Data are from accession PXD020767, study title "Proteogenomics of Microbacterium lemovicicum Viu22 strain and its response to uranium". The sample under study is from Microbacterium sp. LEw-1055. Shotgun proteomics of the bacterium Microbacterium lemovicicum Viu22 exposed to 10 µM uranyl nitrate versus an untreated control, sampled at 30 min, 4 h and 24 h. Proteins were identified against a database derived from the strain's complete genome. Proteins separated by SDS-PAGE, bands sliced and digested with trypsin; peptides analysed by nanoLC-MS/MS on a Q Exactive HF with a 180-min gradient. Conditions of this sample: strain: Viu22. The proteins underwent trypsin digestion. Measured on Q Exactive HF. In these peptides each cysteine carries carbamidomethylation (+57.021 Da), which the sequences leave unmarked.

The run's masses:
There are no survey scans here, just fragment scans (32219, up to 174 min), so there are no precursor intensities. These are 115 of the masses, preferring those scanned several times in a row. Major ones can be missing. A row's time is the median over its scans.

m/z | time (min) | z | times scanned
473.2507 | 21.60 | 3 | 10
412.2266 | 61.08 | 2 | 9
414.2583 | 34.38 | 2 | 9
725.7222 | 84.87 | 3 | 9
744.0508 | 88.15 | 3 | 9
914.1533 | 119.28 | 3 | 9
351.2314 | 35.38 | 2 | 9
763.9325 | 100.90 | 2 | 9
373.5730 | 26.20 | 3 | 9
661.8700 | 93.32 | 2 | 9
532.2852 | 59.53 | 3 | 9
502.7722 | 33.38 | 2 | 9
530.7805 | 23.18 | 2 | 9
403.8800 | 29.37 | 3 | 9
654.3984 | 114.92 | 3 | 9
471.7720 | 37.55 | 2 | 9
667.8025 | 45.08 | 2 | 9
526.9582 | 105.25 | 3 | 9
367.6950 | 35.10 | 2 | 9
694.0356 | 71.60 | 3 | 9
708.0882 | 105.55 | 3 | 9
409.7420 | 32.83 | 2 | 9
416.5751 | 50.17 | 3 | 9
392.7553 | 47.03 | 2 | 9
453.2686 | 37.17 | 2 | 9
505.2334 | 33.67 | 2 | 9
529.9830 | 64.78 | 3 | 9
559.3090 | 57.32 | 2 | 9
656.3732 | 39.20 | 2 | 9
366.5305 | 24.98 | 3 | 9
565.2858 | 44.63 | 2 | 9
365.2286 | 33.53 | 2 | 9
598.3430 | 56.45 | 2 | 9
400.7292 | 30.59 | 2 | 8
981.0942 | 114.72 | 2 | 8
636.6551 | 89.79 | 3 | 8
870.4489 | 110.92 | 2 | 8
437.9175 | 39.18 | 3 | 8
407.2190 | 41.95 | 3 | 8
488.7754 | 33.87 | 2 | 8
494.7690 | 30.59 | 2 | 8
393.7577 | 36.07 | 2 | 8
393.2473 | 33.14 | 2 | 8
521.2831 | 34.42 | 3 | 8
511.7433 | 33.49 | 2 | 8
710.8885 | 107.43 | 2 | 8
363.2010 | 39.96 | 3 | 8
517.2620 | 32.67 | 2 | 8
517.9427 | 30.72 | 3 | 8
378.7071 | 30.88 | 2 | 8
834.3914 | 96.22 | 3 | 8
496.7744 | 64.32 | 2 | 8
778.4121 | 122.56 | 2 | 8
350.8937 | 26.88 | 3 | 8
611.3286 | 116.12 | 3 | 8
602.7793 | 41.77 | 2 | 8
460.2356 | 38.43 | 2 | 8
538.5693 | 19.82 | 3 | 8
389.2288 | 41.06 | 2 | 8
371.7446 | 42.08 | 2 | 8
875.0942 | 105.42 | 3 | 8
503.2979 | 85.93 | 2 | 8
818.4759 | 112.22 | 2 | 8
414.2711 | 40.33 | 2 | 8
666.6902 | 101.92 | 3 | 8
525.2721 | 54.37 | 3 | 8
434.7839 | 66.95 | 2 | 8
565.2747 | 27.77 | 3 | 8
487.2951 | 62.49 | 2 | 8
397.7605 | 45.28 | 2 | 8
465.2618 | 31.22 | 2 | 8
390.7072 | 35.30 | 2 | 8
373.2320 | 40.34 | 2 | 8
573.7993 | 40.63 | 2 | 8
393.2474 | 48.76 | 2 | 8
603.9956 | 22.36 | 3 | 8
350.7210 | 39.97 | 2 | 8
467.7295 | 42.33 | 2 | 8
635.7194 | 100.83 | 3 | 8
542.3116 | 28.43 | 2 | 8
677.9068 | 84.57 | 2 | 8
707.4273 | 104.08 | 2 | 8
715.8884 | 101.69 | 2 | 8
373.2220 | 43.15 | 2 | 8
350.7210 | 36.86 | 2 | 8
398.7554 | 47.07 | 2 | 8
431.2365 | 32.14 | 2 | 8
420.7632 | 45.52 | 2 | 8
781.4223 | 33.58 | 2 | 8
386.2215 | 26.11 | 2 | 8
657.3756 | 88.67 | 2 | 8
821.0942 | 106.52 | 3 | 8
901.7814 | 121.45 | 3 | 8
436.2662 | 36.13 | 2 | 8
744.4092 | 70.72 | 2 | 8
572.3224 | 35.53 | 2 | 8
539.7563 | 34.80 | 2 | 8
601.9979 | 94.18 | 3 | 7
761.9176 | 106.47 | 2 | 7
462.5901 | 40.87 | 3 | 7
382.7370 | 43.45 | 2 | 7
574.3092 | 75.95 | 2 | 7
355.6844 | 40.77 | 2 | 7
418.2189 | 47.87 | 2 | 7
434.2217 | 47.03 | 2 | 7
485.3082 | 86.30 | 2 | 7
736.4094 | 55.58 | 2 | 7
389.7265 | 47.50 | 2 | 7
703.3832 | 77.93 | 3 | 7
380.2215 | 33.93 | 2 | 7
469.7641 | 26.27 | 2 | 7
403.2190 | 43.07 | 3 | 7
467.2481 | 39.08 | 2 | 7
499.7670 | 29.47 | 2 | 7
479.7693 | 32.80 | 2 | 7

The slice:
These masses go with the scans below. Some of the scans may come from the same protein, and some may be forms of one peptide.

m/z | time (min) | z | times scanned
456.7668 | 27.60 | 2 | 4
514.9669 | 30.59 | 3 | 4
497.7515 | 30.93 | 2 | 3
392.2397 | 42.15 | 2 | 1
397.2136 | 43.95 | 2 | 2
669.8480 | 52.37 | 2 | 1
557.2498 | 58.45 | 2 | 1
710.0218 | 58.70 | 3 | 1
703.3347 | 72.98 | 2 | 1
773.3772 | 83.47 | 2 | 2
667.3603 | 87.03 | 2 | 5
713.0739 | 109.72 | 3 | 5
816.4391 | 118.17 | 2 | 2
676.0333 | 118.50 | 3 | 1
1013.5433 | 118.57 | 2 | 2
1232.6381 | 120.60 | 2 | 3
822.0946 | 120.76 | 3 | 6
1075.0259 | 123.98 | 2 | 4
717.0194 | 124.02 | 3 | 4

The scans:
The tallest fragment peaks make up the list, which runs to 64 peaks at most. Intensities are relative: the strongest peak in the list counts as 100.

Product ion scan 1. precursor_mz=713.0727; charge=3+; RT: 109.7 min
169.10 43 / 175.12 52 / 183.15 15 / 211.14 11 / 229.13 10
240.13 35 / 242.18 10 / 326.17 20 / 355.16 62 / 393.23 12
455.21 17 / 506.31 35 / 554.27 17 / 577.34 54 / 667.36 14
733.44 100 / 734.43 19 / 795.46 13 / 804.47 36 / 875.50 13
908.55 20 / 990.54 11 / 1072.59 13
Shortlist:
* LKPLDEVLPAADAAGVAIFAR (confidence 0.99)
Explained peaks: {"733.44": "y7+", "355.16": "internal-PAAD", "577.34": "y5+", "175.12": "y1+", "169.10": "internal-PA", "804.47": "y8+", "506.31": "y4+", "240.13": "internal-PAA", "326.17": "internal-PLD", "908.55": "b8+", "455.21": "internal-PLDE", "183.15": "internal-PL-CO", "667.36": "b13++", "795.46": "b7+", "875.50": "y9+", "393.23": "y3+", "990.54": "y10+", "211.14": "internal-PL", "242.18": "b2+", "229.13": "y2-NH3+"}

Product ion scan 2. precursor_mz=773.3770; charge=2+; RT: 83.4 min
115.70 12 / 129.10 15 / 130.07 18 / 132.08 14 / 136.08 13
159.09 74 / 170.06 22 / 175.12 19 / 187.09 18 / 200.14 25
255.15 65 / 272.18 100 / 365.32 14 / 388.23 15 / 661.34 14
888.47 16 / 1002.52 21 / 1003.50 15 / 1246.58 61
Shortlist:
* WIDENGGLSWAAAR (confidence 0.90)
Explained peaks: {"272.18": "a2+", "159.09": "Imm-W", "1246.58": "y12+", "1002.52": "y10+", "175.12": "y1+", "888.47": "y9+", "388.23": "y4+", "661.34": "y6+"}

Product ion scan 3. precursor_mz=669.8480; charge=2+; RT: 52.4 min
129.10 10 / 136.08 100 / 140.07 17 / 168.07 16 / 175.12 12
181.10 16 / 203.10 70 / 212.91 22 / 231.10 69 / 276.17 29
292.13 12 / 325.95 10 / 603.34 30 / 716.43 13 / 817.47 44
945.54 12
Shortlist:
* TEYQTIVVETR (confidence 0.99)
Explained peaks: {"136.08": "Imm-Y", "203.10": "a2+", "231.10": "b2+", "817.47": "y7+", "603.34": "y5+", "276.17": "y2+", "716.43": "y6+", "175.12": "y1+", "945.54": "y8+", "292.13": "internal-YQ"}

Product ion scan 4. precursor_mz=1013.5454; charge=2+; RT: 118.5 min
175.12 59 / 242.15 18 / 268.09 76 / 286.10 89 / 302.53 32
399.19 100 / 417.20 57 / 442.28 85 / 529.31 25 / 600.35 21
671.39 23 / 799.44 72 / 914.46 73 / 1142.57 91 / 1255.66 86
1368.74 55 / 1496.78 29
Shortlist:
* DTSLIQLLEVDQAASPVAR (confidence 0.99)
Explained peaks: {"399.19": "b4-H2O+", "1142.57": "y11+", "286.10": "b3-H2O+", "1255.66": "y12+", "442.28": "y4+", "914.46": "y9+", "799.44": "y8+", "175.12": "y1+", "417.20": "b4+", "1368.74": "y13+", "1496.78": "y14+", "529.31": "y5+", "671.39": "y7+", "600.35": "y6+", "242.15": "internal-IQ"}

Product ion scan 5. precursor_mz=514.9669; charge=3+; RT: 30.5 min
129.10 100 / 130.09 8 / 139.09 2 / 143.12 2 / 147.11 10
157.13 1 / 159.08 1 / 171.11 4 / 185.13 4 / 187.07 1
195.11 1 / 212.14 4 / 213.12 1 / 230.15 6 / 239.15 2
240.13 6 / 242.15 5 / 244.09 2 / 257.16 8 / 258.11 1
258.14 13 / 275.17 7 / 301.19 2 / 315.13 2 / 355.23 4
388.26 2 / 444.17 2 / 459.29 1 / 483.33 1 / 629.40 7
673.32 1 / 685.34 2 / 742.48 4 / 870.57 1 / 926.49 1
Shortlist:
* TKADQEKLGLAIQK (confidence 0.99)
Explained peaks: {"129.10": "y1-H2O+", "258.14": "y2-NH3+", "147.11": "y1+", "130.09": "y1-NH3+", "257.16": "y2-H2O+", "275.17": "y2+", "629.40": "y6+", "230.15": "b2+", "242.15": "internal-GLA", "355.23": "internal-LGLA", "742.48": "y7+", "212.14": "b2-H2O+", "315.13": "internal-ADQ", "388.26": "y3+", "444.17": "internal-ADQE", "301.19": "b3+", "459.29": "y4+", "673.32": "b6+", "213.12": "b2-NH3+"}

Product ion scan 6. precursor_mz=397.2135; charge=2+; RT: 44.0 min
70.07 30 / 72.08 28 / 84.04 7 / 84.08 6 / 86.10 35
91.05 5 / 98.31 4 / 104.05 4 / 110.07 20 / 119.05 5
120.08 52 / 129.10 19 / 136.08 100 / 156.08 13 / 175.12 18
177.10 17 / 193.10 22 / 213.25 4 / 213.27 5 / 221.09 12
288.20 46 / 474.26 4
Shortlist:
* YGVADLR (confidence 0.95)
Protein: Prolyl oligopeptidase family serine peptidase (NMQ05_06540, A0ACD4B934, Microbacterium maritypicum)
Explained peaks: {"136.08": "Imm-Y", "288.20": "y2+", "86.10": "Imm-L/I", "72.08": "Imm-V", "193.10": "a2+", "175.12": "y1+", "221.09": "b2+", "474.26": "y4+"}

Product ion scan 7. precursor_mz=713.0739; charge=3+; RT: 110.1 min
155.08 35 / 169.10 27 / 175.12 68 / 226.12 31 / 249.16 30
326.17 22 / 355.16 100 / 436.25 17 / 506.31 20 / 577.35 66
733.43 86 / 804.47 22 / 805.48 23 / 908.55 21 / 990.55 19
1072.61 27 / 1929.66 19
Same precursor as scan 1 and at about the same time. Shared peaks include scan 1's b8+, y1+, y4+, y5+, y7+, y8+ and y10+.
Shortlist:
* LKPLDEVLPAADAAGVAIFAR (confidence 0.90)
Explained peaks: {"355.16": "internal-PAAD", "733.43": "y7+", "175.12": "y1+", "577.35": "y5+", "169.10": "internal-PA", "805.48": "y8+ M+1", "804.47": "y8+", "326.17": "internal-PLD", "908.55": "b8+", "506.31": "y4+", "990.55": "y10+"}

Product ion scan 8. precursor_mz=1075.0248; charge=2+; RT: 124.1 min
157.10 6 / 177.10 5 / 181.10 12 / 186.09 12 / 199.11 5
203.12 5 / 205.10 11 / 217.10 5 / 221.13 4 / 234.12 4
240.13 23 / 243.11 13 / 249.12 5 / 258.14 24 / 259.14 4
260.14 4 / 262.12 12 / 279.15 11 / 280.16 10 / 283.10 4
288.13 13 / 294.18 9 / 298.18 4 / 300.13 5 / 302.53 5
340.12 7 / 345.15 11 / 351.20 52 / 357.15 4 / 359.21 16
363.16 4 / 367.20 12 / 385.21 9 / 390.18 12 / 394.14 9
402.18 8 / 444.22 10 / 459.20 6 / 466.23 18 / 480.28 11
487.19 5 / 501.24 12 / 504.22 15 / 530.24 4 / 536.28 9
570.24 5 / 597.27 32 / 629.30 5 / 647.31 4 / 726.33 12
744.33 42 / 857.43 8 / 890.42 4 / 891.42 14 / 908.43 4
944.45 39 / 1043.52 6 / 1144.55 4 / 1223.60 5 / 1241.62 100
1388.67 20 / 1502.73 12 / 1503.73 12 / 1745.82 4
Shortlist:
* VGTFGGQNFPTVSIFMDGFK (confidence 0.99)
Explained peaks: {"1241.62": "y11+", "351.20": "y3+", "744.33": "y6+", "944.45": "y8+", "597.27": "y5+", "258.14": "b3+", "240.13": "b3-H2O+", "1388.67": "y12+", "466.23": "y4+", "243.11": "internal-QN", "1503.73": "y13+ M+1", "501.24": "b6-H2O+", "726.33": "y6-H2O+", "390.18": "internal-QNF", "181.10": "internal-PT-H2O", "1502.73": "y13+", "262.12": "internal-NF", "186.09": "internal-GQ", "205.10": "internal-FG", "280.16": "internal-PTV-H2O", "444.22": "b5-H2O+", "385.21": "internal-PTVS", "294.18": "y2+", "394.14": "internal-FMD", "157.10": "b2+", "1043.52": "y9+", "249.12": "internal-TF", "199.11": "internal-PT", "177.10": "internal-FG-CO", "1223.60": "y11-H2O+", "300.13": "internal-GQN", "629.30": "b7-H2O+", "647.31": "b7+", "357.15": "internal-GGQN", "221.13": "internal-TF-CO", "298.18": "internal-PTV", "363.16": "internal-GTFG", "890.42": "b9-H2O+", "908.43": "b9+", "234.12": "internal-NF-CO", "1144.55": "y10+"}

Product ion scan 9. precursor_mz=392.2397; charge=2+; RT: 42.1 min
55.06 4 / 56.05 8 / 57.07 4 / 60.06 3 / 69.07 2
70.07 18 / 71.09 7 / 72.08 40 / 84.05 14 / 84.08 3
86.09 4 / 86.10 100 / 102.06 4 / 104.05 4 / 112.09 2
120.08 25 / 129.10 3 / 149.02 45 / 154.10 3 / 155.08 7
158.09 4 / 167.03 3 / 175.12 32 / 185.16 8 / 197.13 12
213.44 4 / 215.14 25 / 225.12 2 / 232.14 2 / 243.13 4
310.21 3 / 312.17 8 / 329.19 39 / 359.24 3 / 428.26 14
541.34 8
Shortlist:
* ELIVPGR (confidence 0.99)
Explained peaks: {"86.10": "Imm-L/I", "72.08": "Imm-V", "329.19": "y3+", "175.12": "y1+", "215.14": "a2+", "70.07": "Imm-P", "84.05": "Imm-E-H2O", "428.26": "y4+", "197.13": "internal-VP", "541.34": "y5+", "312.17": "y3-NH3+", "155.08": "internal-PG", "243.13": "b2+", "102.06": "a1+", "158.09": "y1-NH3+", "310.21": "internal-IVP", "232.14": "y2+", "225.12": "b2-H2O+", "112.09": "Imm-R-NH3"}

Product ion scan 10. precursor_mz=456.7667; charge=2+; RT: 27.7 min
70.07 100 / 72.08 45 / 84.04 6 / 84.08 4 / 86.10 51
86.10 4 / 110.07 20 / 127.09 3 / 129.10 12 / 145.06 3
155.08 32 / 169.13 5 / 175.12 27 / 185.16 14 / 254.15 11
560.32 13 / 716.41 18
Shortlist:
* VPGVGTQVR (confidence 0.99)
Explained peaks: {"70.07": "Imm-P", "72.08": "Imm-V", "155.08": "internal-PG", "175.12": "y1+", "716.41": "y7+", "560.32": "y5+", "254.15": "b3+", "84.04": "Imm-Q-NH3", "169.13": "a2+", "127.09": "internal-PG-CO"}

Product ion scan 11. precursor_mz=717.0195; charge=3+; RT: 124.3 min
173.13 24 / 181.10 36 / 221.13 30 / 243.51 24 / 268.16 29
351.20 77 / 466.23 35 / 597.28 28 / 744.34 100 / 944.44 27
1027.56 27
The same neutral mass as scan 8, at another charge and at about the same time. The peaks in common include scan 8's y3+, y4+, y5+, y6+ and y8+.
Shortlist:
* VGTFGGQNFPTVSIFMDGFK (confidence 0.90)
Explained peaks: {"744.34": "y6+", "351.20": "y3+", "466.23": "y4+", "597.28": "y5+", "944.44": "y8+"}

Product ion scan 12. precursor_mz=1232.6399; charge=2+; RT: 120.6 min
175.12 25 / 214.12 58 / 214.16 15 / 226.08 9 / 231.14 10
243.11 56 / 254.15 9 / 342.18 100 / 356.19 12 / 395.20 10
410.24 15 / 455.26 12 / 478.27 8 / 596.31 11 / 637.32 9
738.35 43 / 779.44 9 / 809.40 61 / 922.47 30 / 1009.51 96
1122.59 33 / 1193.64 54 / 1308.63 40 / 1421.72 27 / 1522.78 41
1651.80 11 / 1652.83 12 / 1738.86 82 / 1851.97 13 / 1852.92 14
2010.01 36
Shortlist:
* VNQIGTLSETLDAISLATQNGYR (confidence 0.99)
Explained peaks: {"342.18": "b3+", "1009.51": "y9+", "1738.86": "y16+", "809.40": "y7+", "214.12": "b2+", "243.11": "internal-NQ", "1193.64": "y11+", "738.35": "y6+", "1522.78": "y14+", "1308.63": "y12+", "2010.01": "y19+", "1122.59": "y10+", "922.47": "y8+", "1421.72": "y13+", "175.12": "y1+", "1851.97": "y17+", "455.26": "b4+", "356.19": "internal-NQI", "1651.80": "y15+", "596.31": "b6-NH3+", "395.20": "y3+", "637.32": "y5+"}

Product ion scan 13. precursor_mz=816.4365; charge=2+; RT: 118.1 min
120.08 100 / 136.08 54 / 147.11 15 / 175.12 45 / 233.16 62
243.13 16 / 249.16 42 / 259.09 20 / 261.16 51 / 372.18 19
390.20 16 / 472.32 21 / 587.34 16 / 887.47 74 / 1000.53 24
Shortlist:
* FLEELIAGGDDLLAR (confidence 0.90)
Explained peaks: {"120.08": "Imm-F", "233.16": "a2+", "261.16": "b2+", "175.12": "y1+", "472.32": "y4+", "259.09": "internal-EE", "243.13": "internal-LE", "390.20": "b3+"}

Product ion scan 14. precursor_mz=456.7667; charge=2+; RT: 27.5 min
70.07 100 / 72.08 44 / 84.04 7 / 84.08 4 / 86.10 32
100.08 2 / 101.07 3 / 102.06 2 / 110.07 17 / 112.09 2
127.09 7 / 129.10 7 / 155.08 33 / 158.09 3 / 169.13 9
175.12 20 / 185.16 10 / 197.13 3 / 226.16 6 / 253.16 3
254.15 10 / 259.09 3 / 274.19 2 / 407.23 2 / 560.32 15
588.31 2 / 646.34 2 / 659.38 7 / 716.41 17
Same precursor as scan 10 and at about the same time. Shared peaks include that scan's b3+, y1+, y5+ and y7+.
Shortlist:
* VPGVGTQVR (confidence 0.99)
Explained peaks: {"70.07": "Imm-P", "72.08": "Imm-V", "155.08": "internal-PG", "175.12": "y1+", "716.41": "y7+", "560.32": "y5+", "254.15": "b3+", "169.13": "a2+", "84.04": "Imm-Q-NH3", "659.38": "y6+", "127.09": "internal-PG-CO", "226.16": "a3+", "197.13": "b2+", "158.09": "y1-NH3+", "101.07": "Imm-Q", "112.09": "Imm-R-NH3", "274.19": "y2+", "407.23": "y8++"}

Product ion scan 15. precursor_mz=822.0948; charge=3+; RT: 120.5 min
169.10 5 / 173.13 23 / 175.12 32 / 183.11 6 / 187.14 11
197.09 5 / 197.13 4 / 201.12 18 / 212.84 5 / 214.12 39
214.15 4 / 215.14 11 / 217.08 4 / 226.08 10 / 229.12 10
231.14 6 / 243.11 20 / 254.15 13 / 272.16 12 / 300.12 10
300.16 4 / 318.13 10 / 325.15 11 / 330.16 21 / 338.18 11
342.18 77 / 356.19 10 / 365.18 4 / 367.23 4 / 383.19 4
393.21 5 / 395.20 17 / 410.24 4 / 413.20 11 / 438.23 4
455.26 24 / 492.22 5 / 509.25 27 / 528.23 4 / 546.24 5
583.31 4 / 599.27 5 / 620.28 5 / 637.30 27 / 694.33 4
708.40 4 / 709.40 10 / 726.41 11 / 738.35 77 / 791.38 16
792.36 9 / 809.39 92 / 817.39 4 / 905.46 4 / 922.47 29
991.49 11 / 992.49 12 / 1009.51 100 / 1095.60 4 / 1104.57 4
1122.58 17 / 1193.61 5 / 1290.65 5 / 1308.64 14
The same neutral mass as scan 12, at another charge and at about the same time. Recurring here: that scan's y3+, y5+, y6+, y7+, y8+, y9+, y10+ and y12+.
Shortlist:
* VNQIGTLSETLDAISLATQNGYR (confidence 0.99)
Explained peaks: {"1009.51": "y9+", "809.39": "y7+", "342.18": "b3+", "738.35": "y6+", "214.12": "b2+", "175.12": "y1+", "922.47": "y8+", "509.25": "y4+", "637.30": "y5+", "455.26": "b4+", "173.13": "internal-LS-CO", "330.16": "internal-LSE", "243.11": "internal-NQ", "201.12": "internal-LS", "1122.58": "y10+", "395.20": "y3+", "791.38": "y7-H2O+", "1308.64": "y12+", "254.15": "internal-IGT-H2O", "272.16": "internal-IGT", "992.49": "y9-NH3+", "726.41": "b7+", "187.14": "internal-TL-CO", "325.15": "b3-NH3+", "991.49": "y9-H2O+", "338.18": "y2+", "215.14": "internal-TL", "229.12": "internal-LD", "356.19": "internal-NQI", "709.40": "b7-NH3+", "318.13": "internal-SET", "300.12": "internal-SET-H2O", "792.36": "y7-NH3+", "183.11": "internal-LS-H2O", "620.28": "y5-NH3+", "1193.61": "y11+", "1290.65": "y12-H2O+", "197.09": "b2-NH3+", "492.22": "y4-NH3+", "300.16": "internal-LDA", "708.40": "b7-H2O+", "217.08": "internal-SE", "1104.57": "y10-H2O+", "438.23": "b4-NH3+", "905.46": "y8-NH3+", "197.13": "internal-TL-H2O"}

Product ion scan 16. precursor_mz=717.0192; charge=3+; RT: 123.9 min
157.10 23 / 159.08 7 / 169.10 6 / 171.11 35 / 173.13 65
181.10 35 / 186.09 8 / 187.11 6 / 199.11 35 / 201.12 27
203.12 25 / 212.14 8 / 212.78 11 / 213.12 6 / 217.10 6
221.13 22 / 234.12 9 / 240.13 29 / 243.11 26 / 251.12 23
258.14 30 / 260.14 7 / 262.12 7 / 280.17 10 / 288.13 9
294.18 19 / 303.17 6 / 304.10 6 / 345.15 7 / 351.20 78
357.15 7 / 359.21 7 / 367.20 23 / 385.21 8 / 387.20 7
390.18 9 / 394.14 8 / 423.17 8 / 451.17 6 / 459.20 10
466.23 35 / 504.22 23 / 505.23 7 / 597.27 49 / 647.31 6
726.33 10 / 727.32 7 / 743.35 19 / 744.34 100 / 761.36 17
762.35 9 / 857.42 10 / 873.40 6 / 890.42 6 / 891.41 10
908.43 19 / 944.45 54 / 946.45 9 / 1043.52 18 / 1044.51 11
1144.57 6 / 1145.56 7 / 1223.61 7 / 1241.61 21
The same neutral mass as scan 8, in a different charge state and at about the same time. Recurring here: scan 8's y3+, y4+, y5+, y6+, y8+, y9+, y10+ and y11+.
Shortlist:
* VGTFGGQNFPTVSIFMDGFK (confidence 0.99)
Explained peaks: {"744.34": "y6+", "351.20": "y3+", "173.13": "internal-TV-CO", "944.45": "y8+", "597.27": "y5+", "466.23": "y4+", "181.10": "internal-PT-H2O", "199.11": "internal-PT", "171.11": "internal-PT-CO", "258.14": "b3+", "240.13": "b3-H2O+", "201.12": "internal-TV", "243.11": "internal-QN", "157.10": "b2+", "1241.61": "y11+", "908.43": "b9+", "743.35": "b8-H2O+", "294.18": "y2+", "1043.52": "y9+", "761.36": "b8+", "857.42": "y7+", "891.41": "b9-NH3+", "726.33": "y6-H2O+", "234.12": "internal-NF-CO", "946.45": "y17++", "390.18": "internal-QNF", "186.09": "internal-GQ", "385.21": "internal-PTVS", "394.14": "internal-FMD", "387.20": "b4-H2O+", "262.12": "internal-NF", "727.32": "y6-NH3+", "1223.61": "y11-H2O+", "159.08": "internal-GT", "357.15": "internal-GGQN", "890.42": "b9-H2O+", "647.31": "b7+", "1144.57": "y10+", "304.10": "internal-MDG", "187.11": "internal-VS"}

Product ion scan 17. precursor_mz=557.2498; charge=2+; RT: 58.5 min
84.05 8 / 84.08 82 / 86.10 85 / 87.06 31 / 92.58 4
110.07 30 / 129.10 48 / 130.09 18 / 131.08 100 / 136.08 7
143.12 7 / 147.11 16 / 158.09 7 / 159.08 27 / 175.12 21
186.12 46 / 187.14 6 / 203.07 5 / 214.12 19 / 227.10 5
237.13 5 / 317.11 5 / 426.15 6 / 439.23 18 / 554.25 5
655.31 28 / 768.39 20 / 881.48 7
Shortlist: no reliable match
Several fragments fit a peptide of similar m/z: SASDNADKLITDYTR/3 at m/z 557.27, with b2+ 159.08, y1+ 175.12, y3+ 439.23, y4+ 554.25, y5+ 655.31, y6+ 768.39, y7+ 881.48

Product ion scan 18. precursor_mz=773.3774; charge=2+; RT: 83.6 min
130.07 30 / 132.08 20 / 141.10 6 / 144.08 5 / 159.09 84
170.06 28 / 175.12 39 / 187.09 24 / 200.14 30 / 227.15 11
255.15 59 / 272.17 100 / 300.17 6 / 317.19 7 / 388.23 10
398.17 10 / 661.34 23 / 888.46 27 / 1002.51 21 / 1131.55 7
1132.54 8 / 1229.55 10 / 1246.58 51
The same precursor as scan 2 and at about the same time. The peaks in common include that scan's y1+, y4+, y6+, y9+, y10+ and y12+.
Shortlist:
* WIDENGGLSWAAAR (confidence 0.99)
Explained peaks: {"272.17": "a2+", "159.09": "Imm-W", "1246.58": "y12+", "175.12": "y1+", "888.46": "y9+", "661.34": "y6+", "1002.51": "y10+", "388.23": "y4+", "1229.55": "b11+", "1131.55": "y11+", "317.19": "y3+", "300.17": "b2+"}

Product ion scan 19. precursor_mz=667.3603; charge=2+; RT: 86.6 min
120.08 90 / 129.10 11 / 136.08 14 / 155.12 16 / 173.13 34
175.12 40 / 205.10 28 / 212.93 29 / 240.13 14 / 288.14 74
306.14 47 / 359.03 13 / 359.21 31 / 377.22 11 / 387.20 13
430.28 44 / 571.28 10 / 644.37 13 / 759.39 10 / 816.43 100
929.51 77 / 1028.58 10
Shortlist:
* FGTVIGDVDALAR (confidence 0.99)
Explained peaks: {"816.43": "y8+", "120.08": "Imm-F", "929.51": "y9+", "288.14": "b3-H2O+", "306.14": "b3+", "430.28": "y4+", "175.12": "y1+", "205.10": "b2+", "387.20": "b4-H2O+", "644.37": "y6+", "759.39": "y7+", "1028.58": "y10+"}

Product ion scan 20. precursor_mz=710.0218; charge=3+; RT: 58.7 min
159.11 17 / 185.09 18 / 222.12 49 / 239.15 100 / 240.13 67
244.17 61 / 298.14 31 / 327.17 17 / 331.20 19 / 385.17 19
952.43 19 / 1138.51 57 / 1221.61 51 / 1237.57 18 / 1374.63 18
Shortlist:
* QKSPEAIHVSVDNFMNSPK (confidence 0.90)
Explained peaks: {"239.15": "b2-H2O+", "240.13": "b2-NH3+", "244.17": "y2+", "1138.51": "y10+", "298.14": "internal-PEA", "331.20": "y3+", "952.43": "y8+", "385.17": "internal-SPEA", "185.09": "internal-SP", "1237.57": "y11+", "1374.63": "y12+", "327.17": "b3-NH3+"}

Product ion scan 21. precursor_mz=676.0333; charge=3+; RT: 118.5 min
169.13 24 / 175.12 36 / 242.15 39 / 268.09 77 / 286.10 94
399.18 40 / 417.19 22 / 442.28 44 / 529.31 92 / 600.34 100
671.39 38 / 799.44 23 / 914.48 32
Same neutral mass as scan 4, in a different charge state and at about the same time. Recurring here: that scan's b4+, y1+, y4+, y5+, y6+, y7+, y8+ and y9+.
Shortlist:
* DTSLIQLLEVDQAASPVAR (confidence 0.90)
Explained peaks: {"600.34": "y6+", "286.10": "b3-H2O+", "529.31": "y5+", "442.28": "y4+", "399.18": "b4-H2O+", "242.15": "internal-IQ", "671.39": "y7+", "175.12": "y1+", "914.48": "y9+", "799.44": "y8+", "417.19": "b4+"}

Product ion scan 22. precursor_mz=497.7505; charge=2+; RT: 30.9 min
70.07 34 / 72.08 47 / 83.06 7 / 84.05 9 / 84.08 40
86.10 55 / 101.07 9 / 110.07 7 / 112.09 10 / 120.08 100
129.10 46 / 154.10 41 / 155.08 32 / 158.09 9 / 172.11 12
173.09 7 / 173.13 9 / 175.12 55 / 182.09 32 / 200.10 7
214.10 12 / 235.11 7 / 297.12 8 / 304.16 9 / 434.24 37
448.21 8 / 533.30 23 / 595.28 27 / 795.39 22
Shortlist:
* QATVFGSER (confidence 0.99)
Explained peaks: {"120.08": "Imm-F", "175.12": "y1+", "72.08": "Imm-V", "182.09": "b2-H2O+", "155.08": "internal-AT-H2O", "595.28": "y5+", "795.39": "y7+", "172.11": "a2+", "112.09": "Imm-R-NH3", "101.07": "a1+", "158.09": "y1-NH3+", "304.16": "y2+", "84.05": "Imm-E-H2O", "448.21": "y4+", "200.10": "b2+", "173.09": "internal-AT"}

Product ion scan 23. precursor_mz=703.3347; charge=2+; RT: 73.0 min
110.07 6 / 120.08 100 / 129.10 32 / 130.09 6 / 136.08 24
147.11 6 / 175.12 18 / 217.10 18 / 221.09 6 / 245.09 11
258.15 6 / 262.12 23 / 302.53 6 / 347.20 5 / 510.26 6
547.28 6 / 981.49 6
Shortlist:
* FNYGAITEYAEK (confidence 0.90)
Explained peaks: {"120.08": "Imm-F", "129.10": "y1-H2O+", "136.08": "Imm-Y", "262.12": "b2+", "245.09": "b2-NH3+", "510.26": "y4+", "981.49": "y9+", "147.11": "y1+", "258.15": "y2-H2O+", "130.09": "y1-NH3+", "221.09": "internal-YG", "347.20": "y3+"}

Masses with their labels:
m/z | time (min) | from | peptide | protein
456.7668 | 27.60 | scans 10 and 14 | VPGVGTQVR | -
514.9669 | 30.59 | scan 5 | TKADQEKLGLAIQK | -
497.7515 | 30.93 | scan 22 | QATVFGSER | -
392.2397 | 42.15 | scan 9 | ELIVPGR | -
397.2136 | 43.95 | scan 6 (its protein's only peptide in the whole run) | YGVADLR | Prolyl oligopeptidase family serine peptidase (A0ACD4B934) (rests on one peptide)
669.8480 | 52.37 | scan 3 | TEYQTIVVETR | -
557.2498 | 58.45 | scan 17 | not assigned | -
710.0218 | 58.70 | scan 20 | QKSPEAIHVSVDNFMNSPK | -
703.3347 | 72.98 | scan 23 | FNYGAITEYAEK | -
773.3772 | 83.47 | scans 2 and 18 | WIDENGGLSWAAAR | -
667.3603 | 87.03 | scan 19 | FGTVIGDVDALAR | -
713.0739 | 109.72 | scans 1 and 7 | LKPLDEVLPAADAAGVAIFAR | -
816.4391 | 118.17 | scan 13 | FLEELIAGGDDLLAR | -
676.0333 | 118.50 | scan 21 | DTSLIQLLEVDQAASPVAR | -
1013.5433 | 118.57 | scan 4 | DTSLIQLLEVDQAASPVAR | -
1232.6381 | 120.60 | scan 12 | VNQIGTLSETLDAISLATQNGYR | -
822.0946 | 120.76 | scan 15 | VNQIGTLSETLDAISLATQNGYR | -
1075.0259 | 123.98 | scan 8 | VGTFGGQNFPTVSIFMDGFK | -
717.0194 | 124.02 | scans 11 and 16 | VGTFGGQNFPTVSIFMDGFK | -